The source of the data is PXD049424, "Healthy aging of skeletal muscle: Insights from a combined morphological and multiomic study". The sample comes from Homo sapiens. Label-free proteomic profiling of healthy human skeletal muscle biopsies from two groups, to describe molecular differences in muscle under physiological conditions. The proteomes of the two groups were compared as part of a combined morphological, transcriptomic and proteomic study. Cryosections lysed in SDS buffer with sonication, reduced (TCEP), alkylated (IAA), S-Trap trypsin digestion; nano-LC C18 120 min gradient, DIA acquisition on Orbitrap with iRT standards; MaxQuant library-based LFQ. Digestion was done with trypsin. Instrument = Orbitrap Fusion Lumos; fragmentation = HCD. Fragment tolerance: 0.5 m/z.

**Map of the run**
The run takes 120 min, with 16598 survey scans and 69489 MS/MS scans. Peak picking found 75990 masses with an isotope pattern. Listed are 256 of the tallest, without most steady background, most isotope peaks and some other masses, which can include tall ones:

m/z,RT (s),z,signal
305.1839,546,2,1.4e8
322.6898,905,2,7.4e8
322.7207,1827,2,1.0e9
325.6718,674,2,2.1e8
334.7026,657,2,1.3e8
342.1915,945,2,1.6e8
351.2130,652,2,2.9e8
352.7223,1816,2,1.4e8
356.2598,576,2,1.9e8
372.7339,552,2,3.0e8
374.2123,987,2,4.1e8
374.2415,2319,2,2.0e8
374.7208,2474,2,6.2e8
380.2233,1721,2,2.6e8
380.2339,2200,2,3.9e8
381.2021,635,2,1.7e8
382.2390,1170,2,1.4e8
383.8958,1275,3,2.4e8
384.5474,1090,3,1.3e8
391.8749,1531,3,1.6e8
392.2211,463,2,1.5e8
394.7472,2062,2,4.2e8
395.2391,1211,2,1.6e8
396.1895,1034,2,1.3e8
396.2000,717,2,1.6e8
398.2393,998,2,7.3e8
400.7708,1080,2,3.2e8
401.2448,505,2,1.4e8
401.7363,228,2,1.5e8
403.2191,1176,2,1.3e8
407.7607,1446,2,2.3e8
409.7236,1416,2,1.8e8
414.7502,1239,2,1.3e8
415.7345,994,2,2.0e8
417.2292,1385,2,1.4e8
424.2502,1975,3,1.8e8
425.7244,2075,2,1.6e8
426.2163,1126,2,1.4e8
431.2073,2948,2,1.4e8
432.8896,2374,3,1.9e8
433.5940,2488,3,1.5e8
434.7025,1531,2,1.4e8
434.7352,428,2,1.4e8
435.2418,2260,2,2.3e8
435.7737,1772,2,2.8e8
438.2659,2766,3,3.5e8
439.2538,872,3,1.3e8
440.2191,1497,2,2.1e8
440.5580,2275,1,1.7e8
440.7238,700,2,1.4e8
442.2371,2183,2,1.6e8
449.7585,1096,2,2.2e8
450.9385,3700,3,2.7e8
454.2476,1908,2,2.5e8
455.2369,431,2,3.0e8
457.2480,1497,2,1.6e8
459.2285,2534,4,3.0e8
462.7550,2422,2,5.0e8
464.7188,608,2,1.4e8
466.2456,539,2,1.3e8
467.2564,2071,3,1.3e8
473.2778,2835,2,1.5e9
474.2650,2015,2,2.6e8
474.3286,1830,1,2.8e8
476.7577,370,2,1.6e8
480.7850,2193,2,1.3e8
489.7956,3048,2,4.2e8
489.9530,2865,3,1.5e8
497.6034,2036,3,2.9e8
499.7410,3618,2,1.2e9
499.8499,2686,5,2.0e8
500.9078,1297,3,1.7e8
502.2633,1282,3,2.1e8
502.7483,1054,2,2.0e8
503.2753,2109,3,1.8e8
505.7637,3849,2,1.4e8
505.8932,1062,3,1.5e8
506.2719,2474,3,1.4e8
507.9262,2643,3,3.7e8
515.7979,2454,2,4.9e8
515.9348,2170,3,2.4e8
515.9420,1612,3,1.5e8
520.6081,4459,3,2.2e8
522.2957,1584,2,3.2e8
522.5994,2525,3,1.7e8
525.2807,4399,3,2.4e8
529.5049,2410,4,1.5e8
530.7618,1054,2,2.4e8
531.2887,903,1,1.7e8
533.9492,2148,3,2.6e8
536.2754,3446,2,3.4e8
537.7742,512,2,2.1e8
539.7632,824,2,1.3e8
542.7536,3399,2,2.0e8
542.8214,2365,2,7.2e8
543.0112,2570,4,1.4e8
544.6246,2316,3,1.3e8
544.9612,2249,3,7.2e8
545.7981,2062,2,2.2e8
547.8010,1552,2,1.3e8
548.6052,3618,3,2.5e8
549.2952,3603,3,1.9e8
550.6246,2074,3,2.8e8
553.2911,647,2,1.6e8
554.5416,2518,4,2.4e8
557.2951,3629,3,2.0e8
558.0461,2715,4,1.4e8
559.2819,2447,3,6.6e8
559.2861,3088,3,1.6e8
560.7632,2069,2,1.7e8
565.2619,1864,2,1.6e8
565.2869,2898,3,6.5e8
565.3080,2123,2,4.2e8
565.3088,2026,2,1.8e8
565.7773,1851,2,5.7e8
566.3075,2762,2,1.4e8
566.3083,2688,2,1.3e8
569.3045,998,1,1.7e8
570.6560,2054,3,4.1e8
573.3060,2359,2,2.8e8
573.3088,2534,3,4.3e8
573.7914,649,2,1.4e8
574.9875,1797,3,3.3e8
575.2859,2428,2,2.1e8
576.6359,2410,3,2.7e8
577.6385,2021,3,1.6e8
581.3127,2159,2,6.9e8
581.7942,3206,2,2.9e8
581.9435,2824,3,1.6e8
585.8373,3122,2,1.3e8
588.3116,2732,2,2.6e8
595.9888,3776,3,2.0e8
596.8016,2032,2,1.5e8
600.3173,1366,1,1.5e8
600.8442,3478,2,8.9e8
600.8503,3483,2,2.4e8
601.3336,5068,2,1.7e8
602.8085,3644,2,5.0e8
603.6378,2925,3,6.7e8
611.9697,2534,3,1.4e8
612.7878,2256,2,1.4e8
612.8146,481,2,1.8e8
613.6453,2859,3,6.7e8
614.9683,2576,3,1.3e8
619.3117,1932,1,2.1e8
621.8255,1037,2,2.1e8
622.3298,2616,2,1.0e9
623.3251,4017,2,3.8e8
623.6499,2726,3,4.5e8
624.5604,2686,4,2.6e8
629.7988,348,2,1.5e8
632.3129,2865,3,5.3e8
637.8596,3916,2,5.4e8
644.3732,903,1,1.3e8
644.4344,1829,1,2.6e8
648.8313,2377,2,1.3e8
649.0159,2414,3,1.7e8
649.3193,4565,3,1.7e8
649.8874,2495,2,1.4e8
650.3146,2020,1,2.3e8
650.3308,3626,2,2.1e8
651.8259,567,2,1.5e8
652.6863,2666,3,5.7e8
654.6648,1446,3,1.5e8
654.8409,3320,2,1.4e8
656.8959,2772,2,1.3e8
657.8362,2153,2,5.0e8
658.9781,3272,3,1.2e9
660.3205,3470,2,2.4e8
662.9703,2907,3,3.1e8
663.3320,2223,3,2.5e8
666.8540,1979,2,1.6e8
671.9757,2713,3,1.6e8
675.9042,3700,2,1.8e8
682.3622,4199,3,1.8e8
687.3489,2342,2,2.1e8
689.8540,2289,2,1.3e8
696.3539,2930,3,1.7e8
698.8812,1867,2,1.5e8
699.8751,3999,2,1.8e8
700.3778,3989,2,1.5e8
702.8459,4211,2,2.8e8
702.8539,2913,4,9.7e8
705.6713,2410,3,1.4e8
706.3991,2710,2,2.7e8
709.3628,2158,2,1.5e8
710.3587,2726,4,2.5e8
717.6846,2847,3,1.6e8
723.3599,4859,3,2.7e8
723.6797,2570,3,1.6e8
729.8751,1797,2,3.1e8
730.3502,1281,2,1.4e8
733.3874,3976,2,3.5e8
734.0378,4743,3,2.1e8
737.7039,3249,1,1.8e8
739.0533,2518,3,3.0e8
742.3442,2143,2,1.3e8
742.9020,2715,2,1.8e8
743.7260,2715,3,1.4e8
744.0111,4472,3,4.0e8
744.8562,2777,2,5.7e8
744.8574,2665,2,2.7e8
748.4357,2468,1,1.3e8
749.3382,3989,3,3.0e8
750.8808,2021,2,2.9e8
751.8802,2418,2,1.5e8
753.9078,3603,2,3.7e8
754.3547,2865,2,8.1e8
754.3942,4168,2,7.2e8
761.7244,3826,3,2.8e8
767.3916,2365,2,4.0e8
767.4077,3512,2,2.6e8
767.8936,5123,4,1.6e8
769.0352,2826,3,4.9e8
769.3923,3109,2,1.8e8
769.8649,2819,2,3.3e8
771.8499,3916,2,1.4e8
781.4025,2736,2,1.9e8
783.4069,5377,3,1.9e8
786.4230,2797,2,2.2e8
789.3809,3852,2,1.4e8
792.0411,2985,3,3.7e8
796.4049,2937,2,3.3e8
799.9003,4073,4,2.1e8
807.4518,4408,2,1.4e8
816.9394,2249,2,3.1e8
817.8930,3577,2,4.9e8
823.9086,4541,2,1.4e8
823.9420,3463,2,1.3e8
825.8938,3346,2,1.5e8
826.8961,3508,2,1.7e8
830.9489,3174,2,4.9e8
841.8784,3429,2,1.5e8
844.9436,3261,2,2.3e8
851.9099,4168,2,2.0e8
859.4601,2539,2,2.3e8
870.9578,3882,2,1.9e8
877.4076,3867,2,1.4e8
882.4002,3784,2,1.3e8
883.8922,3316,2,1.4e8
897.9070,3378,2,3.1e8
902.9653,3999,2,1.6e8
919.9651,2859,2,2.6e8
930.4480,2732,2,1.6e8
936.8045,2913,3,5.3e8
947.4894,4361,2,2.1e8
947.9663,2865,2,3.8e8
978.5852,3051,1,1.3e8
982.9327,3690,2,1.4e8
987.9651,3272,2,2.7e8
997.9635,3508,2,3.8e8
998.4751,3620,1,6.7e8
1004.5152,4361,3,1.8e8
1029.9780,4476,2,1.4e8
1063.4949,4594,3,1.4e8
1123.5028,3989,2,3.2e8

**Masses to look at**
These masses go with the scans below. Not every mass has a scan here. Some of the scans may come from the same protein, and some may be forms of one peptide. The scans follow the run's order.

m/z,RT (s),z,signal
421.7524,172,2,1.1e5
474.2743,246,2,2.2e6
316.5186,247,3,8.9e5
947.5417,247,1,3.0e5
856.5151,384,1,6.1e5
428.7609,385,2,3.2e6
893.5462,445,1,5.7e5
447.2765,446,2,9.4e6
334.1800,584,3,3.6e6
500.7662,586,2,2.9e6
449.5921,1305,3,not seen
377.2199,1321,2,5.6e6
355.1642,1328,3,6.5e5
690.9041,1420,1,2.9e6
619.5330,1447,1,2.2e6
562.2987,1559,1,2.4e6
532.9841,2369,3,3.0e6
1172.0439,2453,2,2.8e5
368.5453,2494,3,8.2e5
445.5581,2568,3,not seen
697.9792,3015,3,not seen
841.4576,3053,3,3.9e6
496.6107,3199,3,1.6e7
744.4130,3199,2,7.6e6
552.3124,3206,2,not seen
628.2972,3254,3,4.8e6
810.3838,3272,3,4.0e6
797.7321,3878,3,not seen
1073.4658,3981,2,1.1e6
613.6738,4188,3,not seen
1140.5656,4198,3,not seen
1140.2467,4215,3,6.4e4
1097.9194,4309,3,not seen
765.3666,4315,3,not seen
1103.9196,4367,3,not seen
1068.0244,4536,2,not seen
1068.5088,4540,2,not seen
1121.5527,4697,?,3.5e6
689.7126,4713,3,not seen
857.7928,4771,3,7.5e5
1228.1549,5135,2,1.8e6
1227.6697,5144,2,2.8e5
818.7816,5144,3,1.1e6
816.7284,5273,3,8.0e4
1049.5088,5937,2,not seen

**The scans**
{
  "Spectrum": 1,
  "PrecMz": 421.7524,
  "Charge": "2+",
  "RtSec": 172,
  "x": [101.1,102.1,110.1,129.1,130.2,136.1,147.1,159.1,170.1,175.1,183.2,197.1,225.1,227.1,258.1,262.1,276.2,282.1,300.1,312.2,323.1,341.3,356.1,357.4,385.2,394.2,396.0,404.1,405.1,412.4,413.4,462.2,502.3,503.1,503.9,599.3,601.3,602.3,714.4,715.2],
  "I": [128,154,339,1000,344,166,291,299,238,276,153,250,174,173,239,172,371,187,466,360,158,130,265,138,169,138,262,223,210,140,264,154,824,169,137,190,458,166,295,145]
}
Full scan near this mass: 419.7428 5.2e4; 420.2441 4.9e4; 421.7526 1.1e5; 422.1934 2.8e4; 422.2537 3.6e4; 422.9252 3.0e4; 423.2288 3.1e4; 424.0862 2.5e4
Putative peptide: KIVPEEK
Confidence: 99%
Other candidates: none in contention
Source protein: a variant or close relative of Titin (TTN, Q8WZ42)
Assigned peaks: 147.1 (y1); 276.2 (y2); 502.3 (y4); 601.3 (y5); 714.4 (y6); 341.3 (b3); 129.1 (y1-H2O); 225.1 (b2-NH3); 101.1 (a1); 503.1 (y4 iso1); 602.3 (y5 iso1); 715.2 (y6 iso1)

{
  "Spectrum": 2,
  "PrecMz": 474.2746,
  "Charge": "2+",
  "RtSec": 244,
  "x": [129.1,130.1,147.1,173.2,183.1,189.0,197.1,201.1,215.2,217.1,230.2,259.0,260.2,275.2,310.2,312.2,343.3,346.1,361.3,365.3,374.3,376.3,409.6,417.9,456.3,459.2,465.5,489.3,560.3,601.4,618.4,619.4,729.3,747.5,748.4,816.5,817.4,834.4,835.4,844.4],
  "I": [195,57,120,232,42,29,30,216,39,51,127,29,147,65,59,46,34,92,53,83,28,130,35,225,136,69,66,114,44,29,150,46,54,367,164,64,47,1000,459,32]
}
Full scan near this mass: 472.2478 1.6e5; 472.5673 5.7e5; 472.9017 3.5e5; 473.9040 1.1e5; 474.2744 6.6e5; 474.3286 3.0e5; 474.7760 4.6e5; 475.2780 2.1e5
Putative peptide: ISEEITKK
Confidence: 99%
Other candidates: none in contention
Source protein: Titin (TTN, Q8WZ42)
Assigned peaks: 147.1 (y1); 275.2 (y2); 376.3 (y3); 489.3 (y4); 618.4 (y5); 747.5 (y6); 374.3 (y6 2+); 834.4 (y7); 417.9 (y7 2+); 201.1 (b2); 459.2 (b4); 129.1 (y1-H2O); 601.4 (y5-NH3); 365.3 (y6-H2O 2+); 816.5 (y7-H2O); 183.1 (b2-H2O); 312.2 (b3-H2O); 173.2 (a2); 619.4 (y5 iso1); 748.4 (y6 iso1); 835.4 (y7 iso1)

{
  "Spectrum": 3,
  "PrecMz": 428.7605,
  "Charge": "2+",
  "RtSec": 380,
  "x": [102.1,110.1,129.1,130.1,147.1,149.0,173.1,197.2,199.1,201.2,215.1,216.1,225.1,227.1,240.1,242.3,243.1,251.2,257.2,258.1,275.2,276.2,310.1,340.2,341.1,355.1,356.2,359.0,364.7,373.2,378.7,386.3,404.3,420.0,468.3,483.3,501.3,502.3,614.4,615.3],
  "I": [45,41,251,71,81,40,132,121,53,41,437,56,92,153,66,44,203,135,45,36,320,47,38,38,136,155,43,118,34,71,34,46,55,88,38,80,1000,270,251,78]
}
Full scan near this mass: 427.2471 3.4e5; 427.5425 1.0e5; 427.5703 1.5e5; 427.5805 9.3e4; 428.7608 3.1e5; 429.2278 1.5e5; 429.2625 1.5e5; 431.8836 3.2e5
Putative peptide: EIIPEKK
Confidence: 98%
Other candidates: none in contention
Source protein: a variant or close relative of Titin (TTN, Q8WZ42)
Assigned peaks: 147.1 (y1); 275.2 (y2); 404.3 (y3); 501.3 (y4); 251.2 (y4 2+); 614.4 (y5); 243.1 (b2); 129.1 (y1-H2O); 257.2 (y2-H2O); 386.3 (y3-H2O); 483.3 (y4-H2O); 225.1 (b2-H2O); 102.1 (a1); 215.1 (a2); 420.0 (p-H2O 2+); 502.3 (y4 iso1); 615.3 (y5 iso1)

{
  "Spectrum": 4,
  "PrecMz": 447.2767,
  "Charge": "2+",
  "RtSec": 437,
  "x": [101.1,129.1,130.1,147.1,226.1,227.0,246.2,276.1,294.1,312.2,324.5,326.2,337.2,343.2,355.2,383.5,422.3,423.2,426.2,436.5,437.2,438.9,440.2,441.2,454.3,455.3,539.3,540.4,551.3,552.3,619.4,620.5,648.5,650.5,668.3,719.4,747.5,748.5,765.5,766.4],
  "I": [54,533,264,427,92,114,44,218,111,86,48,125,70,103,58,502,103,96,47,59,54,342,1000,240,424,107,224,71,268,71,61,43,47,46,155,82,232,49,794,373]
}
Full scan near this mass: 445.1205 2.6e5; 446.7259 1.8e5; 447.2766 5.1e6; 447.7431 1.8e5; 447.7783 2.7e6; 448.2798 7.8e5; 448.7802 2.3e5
Putative peptide: KPEVPPVK
Confidence: 99%
Other candidates: none in contention
Source protein: a variant or close relative of Titin (TTN, Q8WZ42)
Assigned peaks: 147.1 (y1); 246.2 (y2); 343.2 (y3); 440.2 (y4); 539.3 (y5); 668.3 (y6); 765.5 (y7); 383.5 (y7 2+); 226.1 (b2); 355.2 (b3); 454.3 (b4); 551.3 (b5); 276.1 (b5 2+); 648.5 (b6); 747.5 (b7); 129.1 (y1-H2O); 326.2 (y3-NH3); 422.3 (y4-H2O); 650.5 (y6-H2O); 337.2 (b3-H2O); 101.1 (a1); 426.2 (a4); 719.4 (a7); 441.2 (y4 iso1); 455.3 (b4 iso1); 540.4 (y5 iso1); 552.3 (b5 iso1); 766.4 (y7 iso1)

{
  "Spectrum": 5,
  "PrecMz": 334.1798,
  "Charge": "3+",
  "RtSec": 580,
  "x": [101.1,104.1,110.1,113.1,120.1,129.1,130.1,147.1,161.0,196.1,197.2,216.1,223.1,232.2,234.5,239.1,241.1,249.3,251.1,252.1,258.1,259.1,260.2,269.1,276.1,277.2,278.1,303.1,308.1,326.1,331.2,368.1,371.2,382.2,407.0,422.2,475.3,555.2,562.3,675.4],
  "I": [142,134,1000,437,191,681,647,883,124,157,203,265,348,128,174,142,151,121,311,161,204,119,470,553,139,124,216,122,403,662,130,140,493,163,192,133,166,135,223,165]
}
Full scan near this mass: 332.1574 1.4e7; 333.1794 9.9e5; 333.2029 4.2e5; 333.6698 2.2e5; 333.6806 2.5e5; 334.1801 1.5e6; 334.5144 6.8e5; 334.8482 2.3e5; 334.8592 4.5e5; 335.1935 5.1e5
Putative peptide: GMHISSQIK
Confidence: 99%
Other candidates: none in contention
Source protein: Titin (TTN, Q8WZ42)
Assigned peaks: 147.1 (y1); 260.2 (y2); 475.3 (y4); 562.3 (y5); 675.4 (y6); 407.0 (y7 2+); 326.1 (b3); 371.2 (b7 2+); 129.1 (y1-H2O); 308.1 (b3-H2O); 161.0 (a2); 104.1 (immonium M); 110.1 (immonium H)

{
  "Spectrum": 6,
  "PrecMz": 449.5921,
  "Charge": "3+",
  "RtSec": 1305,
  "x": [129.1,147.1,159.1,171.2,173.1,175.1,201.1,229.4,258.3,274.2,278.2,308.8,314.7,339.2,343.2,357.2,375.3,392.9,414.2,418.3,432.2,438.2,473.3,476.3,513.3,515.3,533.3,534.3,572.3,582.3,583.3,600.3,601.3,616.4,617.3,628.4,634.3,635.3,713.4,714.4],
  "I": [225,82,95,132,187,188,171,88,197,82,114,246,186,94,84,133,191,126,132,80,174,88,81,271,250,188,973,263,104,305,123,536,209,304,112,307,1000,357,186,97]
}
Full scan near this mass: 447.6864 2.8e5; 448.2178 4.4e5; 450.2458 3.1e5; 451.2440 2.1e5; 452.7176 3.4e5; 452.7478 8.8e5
Putative peptide: KEVGVSITGTTVR
Confidence: 99%
Other candidates: none in contention
Source protein: Titin (TTN, Q8WZ42)
Assigned peaks: 175.1 (y1); 274.2 (y2); 375.3 (y3); 476.3 (y4); 533.3 (y5); 634.3 (y6); 414.2 (b4); 513.3 (b5); 600.3 (b6); 713.4 (b7); 515.3 (y5-H2O); 339.2 (b3-H2O); 582.3 (b6-H2O); 357.2 (b3 or b7 2+); 534.3 (y5 iso1); 583.3 (b6-H2O iso1); 601.3 (b6 iso1); 635.3 (y6 iso1); 714.4 (b7 iso1)

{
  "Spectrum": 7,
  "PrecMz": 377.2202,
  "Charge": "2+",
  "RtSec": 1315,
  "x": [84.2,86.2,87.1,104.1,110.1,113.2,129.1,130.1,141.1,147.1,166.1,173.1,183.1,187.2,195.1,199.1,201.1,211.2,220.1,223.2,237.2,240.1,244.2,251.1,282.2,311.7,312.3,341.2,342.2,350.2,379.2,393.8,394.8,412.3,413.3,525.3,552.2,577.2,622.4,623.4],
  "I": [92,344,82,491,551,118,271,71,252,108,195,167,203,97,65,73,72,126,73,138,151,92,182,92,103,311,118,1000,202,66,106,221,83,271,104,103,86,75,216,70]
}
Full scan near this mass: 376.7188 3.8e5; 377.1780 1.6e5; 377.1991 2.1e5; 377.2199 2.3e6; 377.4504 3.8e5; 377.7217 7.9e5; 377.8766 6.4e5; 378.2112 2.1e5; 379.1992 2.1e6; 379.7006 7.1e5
Putative peptide: MPLAPPK
Confidence: 99%
Other candidates: none in contention
Source protein: a variant or close relative of Titin (TTN, Q8WZ42)
Assigned peaks: 147.1 (y1); 244.2 (y2); 341.2 (y3); 412.3 (y4); 525.3 (y5); 622.4 (y6); 311.7 (y6 2+); 342.2 (b3); 129.1 (y1-H2O); 201.1 (a2); 86.2 (immonium L/I); 623.4 (y6 iso1)

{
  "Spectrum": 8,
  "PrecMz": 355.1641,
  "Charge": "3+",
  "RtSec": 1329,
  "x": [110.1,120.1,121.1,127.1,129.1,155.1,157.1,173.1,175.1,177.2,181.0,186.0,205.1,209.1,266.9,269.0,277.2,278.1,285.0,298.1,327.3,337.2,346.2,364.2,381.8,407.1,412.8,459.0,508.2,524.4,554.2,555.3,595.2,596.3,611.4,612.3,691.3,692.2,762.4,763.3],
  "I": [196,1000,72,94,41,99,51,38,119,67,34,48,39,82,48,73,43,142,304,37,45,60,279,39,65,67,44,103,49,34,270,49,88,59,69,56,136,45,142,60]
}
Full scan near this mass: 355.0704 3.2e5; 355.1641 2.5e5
Putative peptide: FGPAHFECR
Confidence: 99%
Other candidates: none in contention
Source protein: Titin (TTN, Q8WZ42)
Assigned peaks: 175.1 (y1); 278.1 (y2); 407.1 (y3); 554.2 (y4); 691.3 (y5); 346.2 (y5 2+); 762.4 (y6); 381.8 (y6 2+); 459.0 (y8 2+); 205.1 (b2); 157.1 (y1-H2O); 337.2 (y5-H2O 2+); 177.2 (a2); 110.1 (immonium H); 120.1 (immonium F); 555.3 (y4 iso1); 692.2 (y5 iso1); 763.3 (y6 iso1)

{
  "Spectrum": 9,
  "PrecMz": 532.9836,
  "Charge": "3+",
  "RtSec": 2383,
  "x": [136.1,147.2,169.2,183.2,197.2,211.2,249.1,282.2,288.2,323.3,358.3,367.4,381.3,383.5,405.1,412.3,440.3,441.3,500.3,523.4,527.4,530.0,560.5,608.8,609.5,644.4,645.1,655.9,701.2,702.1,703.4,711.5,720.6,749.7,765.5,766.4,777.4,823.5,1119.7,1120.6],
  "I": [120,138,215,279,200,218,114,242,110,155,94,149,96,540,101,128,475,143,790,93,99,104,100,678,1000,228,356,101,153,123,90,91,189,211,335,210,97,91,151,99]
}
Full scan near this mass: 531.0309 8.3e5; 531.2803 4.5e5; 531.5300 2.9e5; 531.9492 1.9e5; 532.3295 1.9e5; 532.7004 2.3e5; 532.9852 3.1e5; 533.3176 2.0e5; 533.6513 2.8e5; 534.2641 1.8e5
Putative peptide: VPLAPPKEPEVPPVK
Confidence: 99%
Other candidates: none in contention
Source protein: a variant or close relative of Titin (TTN, Q8WZ42)
Assigned peaks: 147.2 (y1); 440.3 (y4); 765.5 (y7); 383.5 (y7 2+); 1119.7 (y10); 560.5 (y10 2+); 608.8 (y11 2+); 644.4 (y12 2+); 701.2 (y13 2+); 749.7 (y14 2+); 500.3 (y14 3+); 197.2 (b2); 381.3 (b4); 288.2 (b6 2+); 703.4 (b7); 530.0 (b10 2+); 169.2 (a2); 282.2 (a3); 441.3 (y4 iso1); 766.4 (y7 iso1); 1120.6 (y10 iso1)

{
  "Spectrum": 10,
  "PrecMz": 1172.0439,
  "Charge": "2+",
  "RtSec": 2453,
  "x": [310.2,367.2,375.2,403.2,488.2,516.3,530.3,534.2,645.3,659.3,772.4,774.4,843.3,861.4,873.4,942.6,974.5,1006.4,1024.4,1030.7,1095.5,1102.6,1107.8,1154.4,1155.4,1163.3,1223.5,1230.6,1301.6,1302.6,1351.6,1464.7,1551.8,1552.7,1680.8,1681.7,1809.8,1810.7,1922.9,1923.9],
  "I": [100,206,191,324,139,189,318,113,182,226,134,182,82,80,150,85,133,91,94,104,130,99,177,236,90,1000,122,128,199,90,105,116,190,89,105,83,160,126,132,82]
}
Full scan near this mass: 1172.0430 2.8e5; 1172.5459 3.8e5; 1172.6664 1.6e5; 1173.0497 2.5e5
Putative peptide: EPGHLEESYAQQTTLEYGYK
Confidence: 99%
Other candidates: none in contention
Source protein: Titin (TTN, Q8WZ42)
Assigned peaks: 310.2 (y2); 367.2 (y3); 530.3 (y4); 659.3 (y5); 772.4 (y6); 873.4 (y7); 974.5 (y8); 1102.6 (y9); 1230.6 (y10); 1301.6 (y11); 1464.7 (y12); 1551.8 (y13); 1680.8 (y14); 1809.8 (y15); 1922.9 (y16); 1030.7 (y17 2+); 1107.8 (y19 2+); 534.2 (b5); 403.2 (b4-H2O); 516.3 (b5-H2O); 645.3 (b6-H2O); 774.4 (b7-H2O); 861.4 (b8-H2O); 1024.4 (b9-H2O); 1095.5 (b10-H2O); 1223.5 (b11-H2O); 1351.6 (b12-H2O); 1163.3 (p-H2O 2+); 1302.6 (y11 iso1); 1552.7 (y13 iso1); 1681.7 (y14 iso1); 1810.7 (y15 iso1); 1923.9 (y16 iso1)

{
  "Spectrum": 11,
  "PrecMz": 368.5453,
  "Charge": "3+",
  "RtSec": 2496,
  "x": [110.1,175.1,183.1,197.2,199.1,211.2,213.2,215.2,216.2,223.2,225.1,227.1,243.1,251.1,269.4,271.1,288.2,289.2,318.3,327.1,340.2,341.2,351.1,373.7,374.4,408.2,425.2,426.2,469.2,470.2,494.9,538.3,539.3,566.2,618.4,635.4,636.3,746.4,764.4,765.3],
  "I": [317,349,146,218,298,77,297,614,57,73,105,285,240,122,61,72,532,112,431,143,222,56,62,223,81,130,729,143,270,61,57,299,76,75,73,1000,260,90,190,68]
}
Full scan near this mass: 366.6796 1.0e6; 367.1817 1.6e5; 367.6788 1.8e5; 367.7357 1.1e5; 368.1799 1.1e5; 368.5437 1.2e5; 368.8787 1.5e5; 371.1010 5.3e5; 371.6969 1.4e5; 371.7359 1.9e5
Putative peptide: PELEPLHLR
Confidence: 99%
Other candidates: none in contention
Source protein: Titin (TTN, Q8WZ42)
Assigned peaks: 175.1 (y1); 288.2 (y2); 425.2 (y3); 213.2 (y3 2+); 538.3 (y4); 635.4 (y5); 318.3 (y5 2+); 764.4 (y6); 227.1 (b2); 340.2 (b3); 469.2 (b4); 566.2 (b5); 271.1 (y2-NH3); 408.2 (y3-NH3); 618.4 (y5-NH3); 746.4 (y6-H2O); 373.7 (y6-H2O 2+); 494.9 (y8-H2O 2+); 199.1 (a2); 110.1 (immonium H); 426.2 (y3 iso1); 470.2 (b4 iso1); 539.3 (y4 iso1); 636.3 (y5 iso1); 765.3 (y6 iso1)

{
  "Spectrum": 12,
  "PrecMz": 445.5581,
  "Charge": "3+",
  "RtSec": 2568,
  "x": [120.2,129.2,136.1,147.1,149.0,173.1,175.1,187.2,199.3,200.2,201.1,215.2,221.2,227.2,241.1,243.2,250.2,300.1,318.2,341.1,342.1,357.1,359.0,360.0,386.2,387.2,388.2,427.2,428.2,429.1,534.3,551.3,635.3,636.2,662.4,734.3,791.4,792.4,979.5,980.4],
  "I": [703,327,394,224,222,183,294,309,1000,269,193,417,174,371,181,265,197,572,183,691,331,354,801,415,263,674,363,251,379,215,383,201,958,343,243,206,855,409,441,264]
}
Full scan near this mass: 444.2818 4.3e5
Putative peptide: ILEGMGVTFHCK
Confidence: 99%
Other candidates: none in contention
Source protein: Titin (TTN, Q8WZ42)
Assigned peaks: 147.1 (y1); 250.2 (y2); 387.2 (y3); 534.3 (y4); 635.3 (y5); 318.2 (y5 2+); 734.3 (y6); 791.4 (y7); 979.5 (y9); 227.2 (b2); 129.2 (y1-H2O); 199.3 (a2); 120.2 (immonium F); 636.2 (y5 iso1); 792.4 (y7 iso1); 980.4 (y9 iso1)

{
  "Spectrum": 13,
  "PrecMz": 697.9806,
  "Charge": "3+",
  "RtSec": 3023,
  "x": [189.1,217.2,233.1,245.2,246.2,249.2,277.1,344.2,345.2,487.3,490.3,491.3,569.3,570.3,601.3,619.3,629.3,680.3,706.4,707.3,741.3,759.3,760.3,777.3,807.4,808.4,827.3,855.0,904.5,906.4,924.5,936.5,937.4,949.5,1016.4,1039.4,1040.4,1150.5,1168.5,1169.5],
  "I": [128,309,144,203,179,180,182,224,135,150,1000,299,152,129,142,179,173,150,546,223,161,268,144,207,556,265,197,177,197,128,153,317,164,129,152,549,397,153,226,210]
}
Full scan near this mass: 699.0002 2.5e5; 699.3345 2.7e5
Putative peptide: EKDTMATFECETSEPFVK
Confidence: 99%
Other candidates: none in contention
Source protein: Titin (TTN, Q8WZ42)
Assigned peaks: 246.2 (y2); 490.3 (y4); 619.3 (y5); 706.4 (y6); 807.4 (y7); 936.5 (y8); 1039.4 (y9); 1168.5 (y10); 777.3 (b7); 924.5 (b8); 601.3 (y5-H2O); 1150.5 (y10-H2O); 759.3 (b7-H2O); 906.4 (b8-H2O); 491.3 (y4 iso1); 707.3 (y6 iso1); 808.4 (y7 iso1); 937.4 (y8 iso1); 1040.4 (y9 iso1); 1169.5 (y10 iso1)

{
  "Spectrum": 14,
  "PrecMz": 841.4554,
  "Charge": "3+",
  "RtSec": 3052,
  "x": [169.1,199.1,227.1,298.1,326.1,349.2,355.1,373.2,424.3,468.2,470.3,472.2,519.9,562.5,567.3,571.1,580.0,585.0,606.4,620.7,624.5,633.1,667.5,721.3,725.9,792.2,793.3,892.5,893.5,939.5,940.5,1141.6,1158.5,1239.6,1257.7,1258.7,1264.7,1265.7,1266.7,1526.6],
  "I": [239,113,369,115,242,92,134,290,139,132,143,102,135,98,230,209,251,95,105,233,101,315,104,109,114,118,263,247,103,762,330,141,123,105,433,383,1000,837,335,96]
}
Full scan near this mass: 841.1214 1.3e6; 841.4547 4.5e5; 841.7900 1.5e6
Putative peptide: APPTKPEAPPATVPEVPQEIVPEK at M+1
Confidence: 90%
Other candidates: none in contention
Source protein: a variant or close relative of Titin (TTN, Q8WZ42)
Assigned peaks: 373.2 (y3); 472.2 (y4); 939.5 (y8); 470.3 (y8 2+); 519.9 (y9 2+); 1264.7 (y11); 633.1 (y11 2+); 169.1 (b2); 721.3 (b7); 1158.5 (b12); 580.0 (b12 2+); 1257.7 (b13); 567.3 (y5-H2O); 349.2 (b4-H2O); 1141.6 (b12-NH3); 571.1 (b12-H2O 2+); 1239.6 (b13-H2O); 940.5 (y8 iso1); 1258.7 (b13 iso1); 1265.7 (y11 iso1)

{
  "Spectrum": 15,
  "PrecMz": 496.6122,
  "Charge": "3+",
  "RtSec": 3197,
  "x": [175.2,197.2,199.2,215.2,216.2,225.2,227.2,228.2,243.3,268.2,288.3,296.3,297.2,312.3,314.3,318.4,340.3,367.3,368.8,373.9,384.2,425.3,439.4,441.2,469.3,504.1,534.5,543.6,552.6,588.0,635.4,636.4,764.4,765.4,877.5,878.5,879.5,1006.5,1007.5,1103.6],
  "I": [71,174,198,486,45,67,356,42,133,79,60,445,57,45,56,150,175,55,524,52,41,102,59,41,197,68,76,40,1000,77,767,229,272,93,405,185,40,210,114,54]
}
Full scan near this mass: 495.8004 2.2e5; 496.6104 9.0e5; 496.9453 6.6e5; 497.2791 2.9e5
Against scan 11, the neutral mass is about 384.20 Da heavier. The peaks in common include that scan's y1, y2, y3, y5, y5 2+ and y6.
Putative peptide: EIAAPELEPLHLR
Confidence: 99%
Other candidates: none in contention
Source protein: Titin (TTN, Q8WZ42)
Assigned peaks: 175.2 (y1); 288.3 (y2); 425.3 (y3); 635.4 (y5); 318.4 (y5 2+); 764.4 (y6); 877.5 (y7); 439.4 (y7 2+); 1006.5 (y8); 504.1 (y8 2+); 1103.6 (y9); 552.6 (y9 2+); 368.8 (y9 3+); 588.0 (y10 2+); 243.3 (b2); 314.3 (b3); 373.9 (y6-H2O 2+); 225.2 (b2-H2O); 367.3 (b4-H2O); 215.2 (a2); 636.4 (y5 iso1); 765.4 (y6 iso1); 878.5 (y7 iso1); 1007.5 (y8 iso1)

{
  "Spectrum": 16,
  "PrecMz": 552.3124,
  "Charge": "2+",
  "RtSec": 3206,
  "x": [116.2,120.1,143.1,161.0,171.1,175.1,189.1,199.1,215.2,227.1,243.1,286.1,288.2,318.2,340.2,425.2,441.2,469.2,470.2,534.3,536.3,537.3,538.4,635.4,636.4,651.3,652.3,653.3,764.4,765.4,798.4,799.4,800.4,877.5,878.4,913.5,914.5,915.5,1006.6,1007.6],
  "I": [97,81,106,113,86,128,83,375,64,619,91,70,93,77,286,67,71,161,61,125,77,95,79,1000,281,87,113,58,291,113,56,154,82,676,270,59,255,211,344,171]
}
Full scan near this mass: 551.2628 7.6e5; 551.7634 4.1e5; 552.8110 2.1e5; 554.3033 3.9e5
The same neutral mass as scan 11, at another charge, but 12 min later. Recurring here: scan 11's b3, b4, y1, y2, y3, y5, y5 2+ and y6.
Putative peptide: PELEPLHLR
Confidence: 99%
Other candidates: none in contention
Source protein: Titin (TTN, Q8WZ42)
Assigned peaks: 175.1 (y1); 288.2 (y2); 425.2 (y3); 635.4 (y5); 318.2 (y5 2+); 764.4 (y6); 877.5 (y7); 1006.6 (y8); 227.1 (b2); 340.2 (b3); 469.2 (b4); 798.4 (b7-H2O); 199.1 (a2); 441.2 (a4); 651.3 (a6); 470.2 (b4 iso1); 636.4 (y5 iso1); 765.4 (y6 iso1); 878.4 (y7 iso1); 1007.6 (y8 iso1)

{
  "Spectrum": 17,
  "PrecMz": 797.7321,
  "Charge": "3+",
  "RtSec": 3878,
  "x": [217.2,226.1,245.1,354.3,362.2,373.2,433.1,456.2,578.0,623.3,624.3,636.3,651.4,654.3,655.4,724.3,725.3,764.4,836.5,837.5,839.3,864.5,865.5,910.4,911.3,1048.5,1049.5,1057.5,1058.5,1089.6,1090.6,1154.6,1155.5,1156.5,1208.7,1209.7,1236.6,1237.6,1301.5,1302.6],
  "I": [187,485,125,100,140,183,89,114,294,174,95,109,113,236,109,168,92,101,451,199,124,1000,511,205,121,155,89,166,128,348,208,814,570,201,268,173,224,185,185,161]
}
Putative peptide: VRAEPTPLPQ(+0.98)FPFADTPDTYK
Confidence: 35%
Other candidates: something else (65%)
Source protein: Titin (TTN, Q8WZ42), if the peptide is right
Assigned peaks: 623.3 (y5); 724.3 (y6); 839.3 (y7); 910.4 (y8); 1057.5 (y9); 1154.6 (y10); 578.0 (y10 2+); 1301.5 (y11); 651.4 (y11 2+); 764.4 (y13 2+); 456.2 (b4); 654.3 (b6); 864.5 (b8); 636.3 (b6-H2O); 836.5 (a8); 655.4 (b6 iso1); 725.3 (y6 iso1); 865.5 (b8 iso1); 911.3 (y8 iso1); 1058.5 (y9 iso1); 1155.5 (y10 iso1); 1302.6 (y11 iso1)

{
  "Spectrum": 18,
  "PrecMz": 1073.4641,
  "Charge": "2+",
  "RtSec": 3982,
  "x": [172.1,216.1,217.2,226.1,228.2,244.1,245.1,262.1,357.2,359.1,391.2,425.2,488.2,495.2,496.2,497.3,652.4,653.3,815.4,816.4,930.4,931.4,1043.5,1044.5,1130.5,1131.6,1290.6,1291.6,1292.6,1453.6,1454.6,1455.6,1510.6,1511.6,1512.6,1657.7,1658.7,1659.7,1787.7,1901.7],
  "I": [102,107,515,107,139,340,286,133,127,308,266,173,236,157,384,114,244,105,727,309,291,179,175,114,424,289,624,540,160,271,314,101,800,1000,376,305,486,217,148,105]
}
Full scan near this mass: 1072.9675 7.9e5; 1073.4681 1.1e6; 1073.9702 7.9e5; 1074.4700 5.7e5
Putative peptide: unidentified

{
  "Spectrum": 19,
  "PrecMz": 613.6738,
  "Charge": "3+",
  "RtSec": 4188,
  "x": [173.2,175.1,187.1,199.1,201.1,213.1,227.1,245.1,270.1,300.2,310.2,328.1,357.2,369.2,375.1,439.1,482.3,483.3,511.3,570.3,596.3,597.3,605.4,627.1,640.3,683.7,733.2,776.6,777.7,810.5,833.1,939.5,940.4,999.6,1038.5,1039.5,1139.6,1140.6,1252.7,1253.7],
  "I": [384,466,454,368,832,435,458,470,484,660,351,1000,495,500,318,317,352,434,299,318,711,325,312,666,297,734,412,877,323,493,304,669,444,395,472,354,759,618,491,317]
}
Putative peptide: SSISVILTVEAVEHQVK
Confidence: 90%
Other candidates: none in contention
Source protein: Titin (TTN, Q8WZ42)
Assigned peaks: 511.3 (y4); 640.3 (y5); 810.5 (y7); 939.5 (y8); 1038.5 (y9); 1139.6 (y10); 570.3 (y10 2+); 1252.7 (y11); 627.1 (y11 2+); 683.7 (y12 2+); 733.2 (y13 2+); 776.6 (y14 2+); 833.1 (y15 2+); 175.1 (b2); 375.1 (b4); 270.1 (b3-H2O); 357.2 (b4-H2O or y3-NH3); 940.4 (y8 iso1); 1039.5 (y9 iso1); 1140.6 (y10 iso1); 1253.7 (y11 iso1)

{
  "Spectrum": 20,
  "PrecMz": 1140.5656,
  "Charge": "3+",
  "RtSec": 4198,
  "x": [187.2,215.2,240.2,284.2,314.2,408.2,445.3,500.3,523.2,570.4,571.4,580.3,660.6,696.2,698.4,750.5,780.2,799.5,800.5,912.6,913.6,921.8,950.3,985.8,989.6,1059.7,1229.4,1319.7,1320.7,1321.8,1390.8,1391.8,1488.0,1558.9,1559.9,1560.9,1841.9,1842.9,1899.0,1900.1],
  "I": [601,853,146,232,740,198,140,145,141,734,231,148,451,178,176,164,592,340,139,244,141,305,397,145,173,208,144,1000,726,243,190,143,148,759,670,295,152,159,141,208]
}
Putative peptide: DVVMTDTSLTEEQ(+0.98)AGPGEPAAPYFITKPVVQK
Confidence: 45%
Other candidates: DVVMTDTSLTEEQAGPGEPAAPYFITKPVVQK at M+1 (25%); something else (30%)
Source protein: Titin (TTN, Q8WZ42), if the peptide is right
Assigned peaks under the best match: 570.4 (y5); 698.4 (y6); 799.5 (y7); 912.6 (y8); 1059.7 (y9); 1319.7 (y11); 660.6 (y11 2+); 1390.8 (y12); 696.2 (y12 2+); 1558.9 (y14); 780.2 (y14 2+); 1841.9 (y17); 921.8 (y17 2+); 1899.0 (y18); 950.3 (y18 2+); 985.8 (y19 2+); 1229.4 (y23 2+); 1488.0 (y28 2+); 215.2 (b2); 314.2 (b3); 445.3 (b4); 187.2 (a2); 571.4 (y5 iso1); 800.5 (y7 iso1); 913.6 (y8 iso1); 1320.7 (y11 iso1); 1391.8 (y12 iso1); 1559.9 (y14 iso1); 1842.9 (y17 iso1)

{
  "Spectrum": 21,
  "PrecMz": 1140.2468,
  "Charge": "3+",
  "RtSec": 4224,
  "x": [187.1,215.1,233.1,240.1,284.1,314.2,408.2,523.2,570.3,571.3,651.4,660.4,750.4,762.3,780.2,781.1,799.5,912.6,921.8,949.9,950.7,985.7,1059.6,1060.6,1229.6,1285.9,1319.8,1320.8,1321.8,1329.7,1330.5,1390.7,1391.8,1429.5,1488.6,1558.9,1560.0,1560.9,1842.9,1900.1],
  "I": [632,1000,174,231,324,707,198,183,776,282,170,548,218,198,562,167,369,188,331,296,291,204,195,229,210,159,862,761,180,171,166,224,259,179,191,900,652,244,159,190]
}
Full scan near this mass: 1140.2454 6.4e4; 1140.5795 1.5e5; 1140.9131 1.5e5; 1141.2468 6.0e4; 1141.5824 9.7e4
Putative peptide: DVVMTDTSLTEEQAGPGEPAAPYFITKPVVQK
Confidence: 99%
Other candidates: none in contention
Source protein: Titin (TTN, Q8WZ42)
Assigned peaks: 570.3 (y5); 799.5 (y7); 912.6 (y8); 1059.6 (y9); 1319.8 (y11); 660.4 (y11 2+); 1390.7 (y12); 1558.9 (y14); 780.2 (y14 2+); 949.9 (y18 2+); 985.7 (y19 2+); 1229.6 (y23 2+); 1285.9 (y24 2+); 1329.7 (y25 2+); 215.1 (b2); 314.2 (b3); 762.3 (b7); 187.1 (a2); 651.4 (y19-H2O 3+ or y11-H2O 2+); 921.8 (y17 2+ or b18-H2O 2+); 571.3 (y5 iso1); 1320.8 (y11 iso1); 1560.0 (y14 iso1)

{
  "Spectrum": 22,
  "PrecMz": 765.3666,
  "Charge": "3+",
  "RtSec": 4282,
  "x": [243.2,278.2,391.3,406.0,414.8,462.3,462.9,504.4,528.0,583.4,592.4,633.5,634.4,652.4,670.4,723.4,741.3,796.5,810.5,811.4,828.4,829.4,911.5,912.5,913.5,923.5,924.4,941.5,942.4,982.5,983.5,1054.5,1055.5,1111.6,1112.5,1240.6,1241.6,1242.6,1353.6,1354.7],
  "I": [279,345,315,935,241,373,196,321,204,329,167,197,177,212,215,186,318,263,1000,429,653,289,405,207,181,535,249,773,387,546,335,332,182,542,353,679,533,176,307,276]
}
Putative peptide: HGETSASASLLEEADYELLMK
Confidence: 99%
Other candidates: none in contention
Source protein: Titin (TTN, Q8WZ42)
Assigned peaks: 278.2 (y2); 391.3 (y3); 504.4 (y4); 633.5 (y5); 796.5 (y6); 911.5 (y7); 982.5 (y8); 1111.6 (y9); 1240.6 (y10); 1353.6 (y11); 583.4 (b6); 670.4 (b7); 741.3 (b8); 828.4 (b9); 414.8 (b9 2+); 941.5 (b10); 1054.5 (b11); 528.0 (b11 2+); 592.4 (b12 2+); 652.4 (b7-H2O); 723.4 (b8-H2O); 923.5 (b10-H2O); 462.3 (b10-H2O 2+); 829.4 (b9 iso1); 912.5 (y7 iso1); 924.4 (b10-H2O iso1); 942.4 (b10 iso1); 983.5 (y8 iso1); 1055.5 (b11 iso1); 1112.5 (y9 iso1); 1241.6 (y10 iso1); 1354.7 (y11 iso1)

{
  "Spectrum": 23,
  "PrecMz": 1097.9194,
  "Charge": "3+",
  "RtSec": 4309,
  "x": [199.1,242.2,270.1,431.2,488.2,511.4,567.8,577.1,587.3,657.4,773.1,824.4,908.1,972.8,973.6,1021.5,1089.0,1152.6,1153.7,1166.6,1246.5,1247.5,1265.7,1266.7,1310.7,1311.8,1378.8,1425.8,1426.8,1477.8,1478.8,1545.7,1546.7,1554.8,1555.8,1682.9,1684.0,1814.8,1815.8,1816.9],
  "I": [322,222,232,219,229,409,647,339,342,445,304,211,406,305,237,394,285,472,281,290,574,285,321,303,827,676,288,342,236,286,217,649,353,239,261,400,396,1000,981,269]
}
Putative peptide: VVIKED(-18.01)GTQSLIIVPATPSDSGEWTVVAQNR
Confidence: 20%
Other candidates: VVIKEDGT(-18.01)QSLIIVPATPSDSGEWTVVAQNR (10%); VVIKE(-18.01)DGTQSLIIVPATPSDSGEWTVVAQNR (5%); something else (65%)
Source protein: Titin (TTN, Q8WZ42), if the peptide is right
Assigned peaks under the best match: 488.2 (y4); 587.3 (y5); 1246.5 (y11); 1545.7 (y14); 1814.8 (y17); 908.1 (y17 2+); 199.1 (b2); 824.4 (b8); 1152.6 (b11); 577.1 (b11 2+); 1265.7 (b12); 1378.8 (b13); 1477.8 (b14); 1021.5 (b10-H2O); 1153.7 (b11 iso1); 1247.5 (y11 iso1); 1266.7 (b12 iso1); 1478.8 (b14 iso1); 1546.7 (y14 iso1); 1815.8 (y17 iso1)

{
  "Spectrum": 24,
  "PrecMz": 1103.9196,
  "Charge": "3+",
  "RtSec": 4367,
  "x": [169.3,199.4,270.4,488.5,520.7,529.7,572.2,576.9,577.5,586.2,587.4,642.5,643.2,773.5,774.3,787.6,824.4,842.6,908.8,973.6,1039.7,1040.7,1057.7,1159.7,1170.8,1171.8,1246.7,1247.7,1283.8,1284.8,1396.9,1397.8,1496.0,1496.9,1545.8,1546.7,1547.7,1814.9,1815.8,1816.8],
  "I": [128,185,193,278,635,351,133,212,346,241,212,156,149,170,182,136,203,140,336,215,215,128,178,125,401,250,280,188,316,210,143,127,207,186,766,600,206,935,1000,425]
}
Putative peptide: VVIKEDGTQSLIIVPATPSDSGEWTVVAQNR
Confidence: 99%
Other candidates: none in contention
Source protein: Titin (TTN, Q8WZ42)
Assigned peaks: 488.5 (y4); 587.4 (y5); 787.6 (y7); 973.6 (y8); 1159.7 (y10); 1246.7 (y11); 1545.8 (y14); 773.5 (y14 2+); 1814.9 (y17); 199.4 (b2); 842.6 (b8); 1057.7 (b10); 529.7 (b10 2+); 586.2 (b11 2+); 1283.8 (b12); 642.5 (b12 2+); 1396.9 (b13); 1496.0 (b14); 1039.7 (b10-H2O); 576.9 (b11-H2O 2+); 824.4 (y15 2+ or b16-NH3 2+); 1170.8 (y22 2+ or b11); 1247.7 (y11 iso1); 1284.8 (b12 iso1); 1397.8 (b13 iso1); 1496.9 (b14 iso1); 1546.7 (y14 iso1); 1815.8 (y17 iso1)

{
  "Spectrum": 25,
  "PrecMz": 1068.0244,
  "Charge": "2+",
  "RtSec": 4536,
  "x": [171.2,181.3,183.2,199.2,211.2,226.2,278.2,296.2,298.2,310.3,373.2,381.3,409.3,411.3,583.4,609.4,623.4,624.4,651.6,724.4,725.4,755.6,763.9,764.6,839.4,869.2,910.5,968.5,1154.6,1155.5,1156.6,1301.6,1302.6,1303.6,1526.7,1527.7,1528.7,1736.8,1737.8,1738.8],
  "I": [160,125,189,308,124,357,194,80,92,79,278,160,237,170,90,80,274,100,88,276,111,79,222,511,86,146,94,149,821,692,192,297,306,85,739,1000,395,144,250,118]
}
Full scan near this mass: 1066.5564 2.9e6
Putative peptide: AEPTPLPQFPFADTPDTYK
Confidence: 99%
Other candidates: none in contention
Source protein: Titin (TTN, Q8WZ42)
Assigned peaks: 310.3 (y2); 411.3 (y3); 623.4 (y5); 724.4 (y6); 839.4 (y7); 910.5 (y8); 1154.6 (y10); 1301.6 (y11); 651.6 (y11 2+); 1526.7 (y13); 763.9 (y13 2+); 1736.8 (y15); 869.2 (y15 2+); 298.2 (b3); 609.4 (b6); 183.2 (b2-H2O); 381.3 (b4-H2O); 624.4 (y5 iso1); 725.4 (y6 iso1); 1155.5 (y10 iso1); 1302.6 (y11 iso1)

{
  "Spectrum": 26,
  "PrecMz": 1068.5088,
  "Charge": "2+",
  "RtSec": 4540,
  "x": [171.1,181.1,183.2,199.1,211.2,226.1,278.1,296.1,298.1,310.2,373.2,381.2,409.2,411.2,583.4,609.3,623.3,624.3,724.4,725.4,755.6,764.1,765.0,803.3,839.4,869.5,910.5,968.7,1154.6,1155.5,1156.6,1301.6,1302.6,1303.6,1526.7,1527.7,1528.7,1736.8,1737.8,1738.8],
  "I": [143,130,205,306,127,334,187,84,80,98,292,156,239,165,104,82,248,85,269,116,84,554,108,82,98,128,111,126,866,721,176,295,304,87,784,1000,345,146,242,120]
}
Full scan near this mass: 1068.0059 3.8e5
Compared with scan 25, this peptide measures about 0.97 Da heavier. Shared peaks include scan 25's y5, y6, y7, y8, y10, y11, y13 2+ and y15 2+.
Putative peptide: AEPTPLPQ(+0.98)FPFADTPDTYK
Confidence: 90%
Other candidates: none in contention
Source protein: Titin (TTN, Q8WZ42)
Assigned peaks: 310.2 (y2); 411.2 (y3); 623.3 (y5); 724.4 (y6); 839.4 (y7); 910.5 (y8); 1154.6 (y10); 1301.6 (y11); 1527.7 (y13); 764.1 (y13 2+); 1737.8 (y15); 869.5 (y15 2+); 968.7 (y17 2+); 298.1 (b3); 609.3 (b6); 183.2 (b2-H2O); 381.2 (b4-H2O); 624.3 (y5 iso1); 725.4 (y6 iso1); 1155.5 (y10 iso1); 1528.7 (y13 iso1); 1738.8 (y15 iso1)

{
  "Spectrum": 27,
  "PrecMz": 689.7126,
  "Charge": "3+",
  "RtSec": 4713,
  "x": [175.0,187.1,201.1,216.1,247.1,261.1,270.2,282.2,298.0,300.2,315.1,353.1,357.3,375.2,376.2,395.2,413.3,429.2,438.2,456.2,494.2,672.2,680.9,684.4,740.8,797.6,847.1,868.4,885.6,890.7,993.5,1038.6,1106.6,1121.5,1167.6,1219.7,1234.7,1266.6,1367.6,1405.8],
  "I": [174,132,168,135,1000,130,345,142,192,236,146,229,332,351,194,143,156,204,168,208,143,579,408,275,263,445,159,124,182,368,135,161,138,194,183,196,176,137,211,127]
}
Compared with scan 19, the neutral mass is about 228.12 Da heavier. The peaks in common include scan 19's b2. Moved by the same mass: scan 19's y5 to 868.4 (y7 here), y7 to 1038.6 (y9 here), y8 to 1167.6 (y10 here), y9 to 1266.6 (y11 here), y10 to 1367.6 (y12 here).
Putative peptide: SSISVILTVEAVEHQVKPM
Confidence: 99%
Other candidates: none in contention
Source protein: Titin (TTN, Q8WZ42)
Assigned peaks: 247.1 (y2); 868.4 (y7); 1038.6 (y9); 1167.6 (y10); 1266.6 (y11); 1367.6 (y12); 684.4 (y12 2+); 740.8 (y13 2+); 494.2 (y13 3+); 890.7 (y16 2+); 175.0 (b2); 357.3 (y3-H2O); 270.2 (b3-H2O); 375.2 (y3 or b4); 456.2 (b5-H2O or y4-H2O); 797.6 (y14 2+ or b15 2+); 847.1 (y15 2+ or b16 2+)

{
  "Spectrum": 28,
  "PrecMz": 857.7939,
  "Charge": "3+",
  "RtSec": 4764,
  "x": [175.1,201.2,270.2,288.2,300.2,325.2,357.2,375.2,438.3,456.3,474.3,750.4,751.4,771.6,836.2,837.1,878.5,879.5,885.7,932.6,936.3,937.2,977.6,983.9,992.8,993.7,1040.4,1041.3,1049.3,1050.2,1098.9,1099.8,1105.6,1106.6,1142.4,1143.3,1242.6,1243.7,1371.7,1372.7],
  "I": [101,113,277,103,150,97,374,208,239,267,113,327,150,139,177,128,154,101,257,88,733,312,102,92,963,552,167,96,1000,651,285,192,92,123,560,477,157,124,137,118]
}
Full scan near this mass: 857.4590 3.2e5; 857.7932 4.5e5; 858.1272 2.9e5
Compared with scan 27, the neutral mass is about 504.24 Da heavier. Shared peaks include that scan's b2. Shifted by that mass, divided by the ion's charge: scan 27's y12 2+ to 936.3 (y16 2+ here), y13 2+ to 992.8 (y17 2+ here), y16 2+ to 1142.4 (y20 2+ here).
Putative peptide: SSISVILTVEAVEHQ(+0.98)VKPMFVEK
Confidence: 80%
Other candidates: something else (20%)
Source protein: Titin (TTN, Q8WZ42), if the peptide is right
Assigned peaks: 750.4 (y6); 878.5 (y7); 977.6 (y8); 1106.6 (y9); 885.7 (y15 2+); 936.3 (y16 2+); 992.8 (y17 2+); 1049.3 (y18 2+); 1142.4 (y20 2+); 1242.6 (y22 2+); 175.1 (b2); 288.2 (b3); 474.3 (b5); 270.2 (b3-H2O); 456.3 (b5-H2O); 357.2 (b4-H2O or y3-H2O); 375.2 (y3 or b4); 1098.9 (b20 2+ or y19 2+); 751.4 (y6 iso1); 879.5 (y7 iso1)

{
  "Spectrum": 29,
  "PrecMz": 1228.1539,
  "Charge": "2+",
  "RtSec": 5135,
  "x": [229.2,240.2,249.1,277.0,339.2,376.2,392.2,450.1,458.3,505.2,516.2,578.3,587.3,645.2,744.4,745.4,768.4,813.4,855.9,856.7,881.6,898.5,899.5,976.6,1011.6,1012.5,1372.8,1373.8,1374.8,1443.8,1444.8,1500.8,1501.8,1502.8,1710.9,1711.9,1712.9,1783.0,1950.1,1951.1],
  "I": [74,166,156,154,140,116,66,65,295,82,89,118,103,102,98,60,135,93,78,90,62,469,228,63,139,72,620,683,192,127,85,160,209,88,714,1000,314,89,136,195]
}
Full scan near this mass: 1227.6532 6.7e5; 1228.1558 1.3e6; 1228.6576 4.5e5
Putative peptide: not identified

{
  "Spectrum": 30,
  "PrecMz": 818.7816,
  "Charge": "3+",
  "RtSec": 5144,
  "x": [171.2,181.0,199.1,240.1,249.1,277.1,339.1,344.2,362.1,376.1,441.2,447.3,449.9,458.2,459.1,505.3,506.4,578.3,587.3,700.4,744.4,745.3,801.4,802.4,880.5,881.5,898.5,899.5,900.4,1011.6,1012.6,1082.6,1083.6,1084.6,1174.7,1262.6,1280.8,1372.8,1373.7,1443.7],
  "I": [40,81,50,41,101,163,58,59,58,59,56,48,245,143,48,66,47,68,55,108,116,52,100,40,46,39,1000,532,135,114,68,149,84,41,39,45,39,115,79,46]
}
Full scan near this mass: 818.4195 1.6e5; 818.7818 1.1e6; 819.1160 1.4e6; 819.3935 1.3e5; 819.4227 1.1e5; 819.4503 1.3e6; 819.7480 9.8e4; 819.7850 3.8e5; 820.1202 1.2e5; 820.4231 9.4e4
Putative peptide: LYVEPAAPLGAPTYIPTLEPVSR
Confidence: 99%
Other candidates: none in contention
Source protein: Titin (TTN, Q8WZ42)
Assigned peaks: 181.0 (y3 2+); 458.2 (y4); 587.3 (y5); 700.4 (y6); 801.4 (y7); 898.5 (y8); 449.9 (y8 2+); 1174.7 (y10); 1372.8 (y12); 277.1 (b2); 376.1 (b3); 505.3 (b4); 744.4 (b7); 1082.6 (b11); 1280.8 (b13); 344.2 (y3-NH3); 441.2 (y4-NH3); 880.5 (y8-H2O); 1262.6 (b13-H2O); 249.1 (a2); 1011.6 (y9 or b10); 459.1 (y4 iso1); 745.3 (b7 iso1); 802.4 (y7 iso1); 899.5 (y8 iso1); 1083.6 (b11 iso1); 1373.7 (y12 iso1)

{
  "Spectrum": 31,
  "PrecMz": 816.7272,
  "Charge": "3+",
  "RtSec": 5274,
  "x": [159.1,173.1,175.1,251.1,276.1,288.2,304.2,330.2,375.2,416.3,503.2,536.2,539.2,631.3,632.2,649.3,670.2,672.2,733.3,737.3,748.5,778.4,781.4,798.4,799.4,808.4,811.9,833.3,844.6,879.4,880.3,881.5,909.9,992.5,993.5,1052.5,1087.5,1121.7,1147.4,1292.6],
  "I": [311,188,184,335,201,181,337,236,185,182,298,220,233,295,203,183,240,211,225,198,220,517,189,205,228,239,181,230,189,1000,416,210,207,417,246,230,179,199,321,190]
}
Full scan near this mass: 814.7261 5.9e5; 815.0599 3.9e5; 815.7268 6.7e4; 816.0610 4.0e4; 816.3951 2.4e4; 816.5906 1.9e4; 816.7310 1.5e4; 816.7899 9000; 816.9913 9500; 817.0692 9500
Putative peptide: EDYQIESSIDFQITFQSGIAR at M+1
Confidence: 90%
Other candidates: EDYQIESSIDFQ(+0.98)ITFQSGIAR (10%)
Source protein: Titin (TTN, Q8WZ42)
Assigned peaks under the best match: 175.1 (y1); 416.3 (y4); 503.2 (y5); 631.3 (y6); 778.4 (y7); 879.4 (y8); 992.5 (y9); 748.5 (y13 2+); 536.2 (b4); 649.3 (b5); 880.3 (y8 iso1); 993.5 (y9 iso1)

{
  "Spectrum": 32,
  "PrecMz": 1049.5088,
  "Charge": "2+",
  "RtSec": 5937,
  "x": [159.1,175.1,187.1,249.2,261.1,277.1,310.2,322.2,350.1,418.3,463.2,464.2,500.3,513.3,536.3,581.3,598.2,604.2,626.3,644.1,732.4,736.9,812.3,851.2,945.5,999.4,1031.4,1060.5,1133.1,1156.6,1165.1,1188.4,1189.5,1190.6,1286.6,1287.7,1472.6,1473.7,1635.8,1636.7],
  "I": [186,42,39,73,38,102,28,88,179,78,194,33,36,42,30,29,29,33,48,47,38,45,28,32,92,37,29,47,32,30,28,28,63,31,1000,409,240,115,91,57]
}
Putative peptide: IYWYWPEDNVCELVIR
Confidence: 99%
Other candidates: none in contention
Source protein: Titin (TTN, Q8WZ42)
Assigned peaks: 175.1 (y1); 500.3 (y4); 732.4 (y6); 945.5 (y8); 1060.5 (y9); 1189.5 (y10); 1286.6 (y11); 1472.6 (y12); 736.9 (y12 2+); 1635.8 (y13); 277.1 (b2); 463.2 (b3); 626.3 (b4); 812.3 (b5); 249.2 (a2); 598.2 (a4); 159.1 (immonium W); 464.2 (b3 iso1); 1190.6 (y10 iso1); 1287.7 (y11 iso1); 1473.7 (y12 iso1); 1636.7 (y13 iso1)

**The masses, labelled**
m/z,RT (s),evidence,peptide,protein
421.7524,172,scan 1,KIVPEEK,a variant or close relative of TTN
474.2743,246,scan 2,ISEEITKK,TTN
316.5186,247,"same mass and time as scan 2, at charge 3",ISEEITKK,TTN
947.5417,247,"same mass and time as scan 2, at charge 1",ISEEITKK,TTN
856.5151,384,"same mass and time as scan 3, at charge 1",EIIPEKK,a variant or close relative of TTN
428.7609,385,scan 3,EIIPEKK,a variant or close relative of TTN
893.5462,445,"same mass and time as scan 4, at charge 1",KPEVPPVK,a variant or close relative of TTN
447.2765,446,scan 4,KPEVPPVK,a variant or close relative of TTN
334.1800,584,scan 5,GMHISSQIK,TTN
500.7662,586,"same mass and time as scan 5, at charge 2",GMHISSQIK,TTN
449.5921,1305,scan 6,KEVGVSITGTTVR,TTN
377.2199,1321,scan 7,MPLAPPK,a variant or close relative of TTN
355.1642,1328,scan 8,FGPAHFECR,TTN
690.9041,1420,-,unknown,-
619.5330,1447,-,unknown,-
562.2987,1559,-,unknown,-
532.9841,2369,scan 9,VPLAPPKEPEVPPVK,a variant or close relative of TTN
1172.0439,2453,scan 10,EPGHLEESYAQQTTLEYGYK,TTN
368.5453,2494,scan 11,PELEPLHLR,TTN
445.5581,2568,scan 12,ILEGMGVTFHCK,TTN
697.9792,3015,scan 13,EKDTMATFECETSEPFVK,TTN
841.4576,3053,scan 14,APPTKPEAPPATVPEVPQEIVPEK at M+1,a variant or close relative of TTN
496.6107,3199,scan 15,EIAAPELEPLHLR,TTN
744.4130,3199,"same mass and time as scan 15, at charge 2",EIAAPELEPLHLR,TTN
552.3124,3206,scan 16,PELEPLHLR,TTN
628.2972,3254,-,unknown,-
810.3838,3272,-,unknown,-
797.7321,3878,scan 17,VRAEPTPLPQ(+0.98)FPFADTPDTYK (only a guess),"TTN, if the peptide is right"
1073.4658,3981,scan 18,unknown,-
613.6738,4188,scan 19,SSISVILTVEAVEHQVK,TTN
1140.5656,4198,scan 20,DVVMTDTSLTEEQ(+0.98)AGPGEPAAPYFITKPVVQK (only a guess),"TTN, if the peptide is right"
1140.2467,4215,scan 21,DVVMTDTSLTEEQAGPGEPAAPYFITKPVVQK,TTN
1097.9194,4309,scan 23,VVIKED(-18.01)GTQSLIIVPATPSDSGEWTVVAQNR (only a guess),"TTN, if the peptide is right"
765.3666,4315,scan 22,HGETSASASLLEEADYELLMK,TTN
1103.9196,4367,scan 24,VVIKEDGTQSLIIVPATPSDSGEWTVVAQNR,TTN
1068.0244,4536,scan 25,AEPTPLPQFPFADTPDTYK,TTN
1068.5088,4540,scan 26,AEPTPLPQ(+0.98)FPFADTPDTYK,TTN
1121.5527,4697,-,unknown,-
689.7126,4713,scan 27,SSISVILTVEAVEHQVKPM,TTN
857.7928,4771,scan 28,SSISVILTVEAVEHQ(+0.98)VKPMFVEK (uncertain),"TTN, if the peptide is right"
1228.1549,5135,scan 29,unknown,-
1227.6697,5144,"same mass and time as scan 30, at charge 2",LYVEPAAPLGAPTYIPTLEPVSR,TTN
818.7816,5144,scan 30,LYVEPAAPLGAPTYIPTLEPVSR,TTN
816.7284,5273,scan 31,EDYQIESSIDFQITFQSGIAR at M+1,TTN
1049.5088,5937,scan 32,IYWYWPEDNVCELVIR,TTN

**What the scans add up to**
- Scans 1, 2, 3, 4, 5, 6, 7, 8, 9, 10, 11, 12, 13, 14, 15, 16, 19, 21, 22, 24, 25, 26, 27, 30, 31 and 32: 24 peptides of Titin (TTN, Q8WZ42) or of its close relatives. Scans 17, 20, 23 and 28 may belong here too.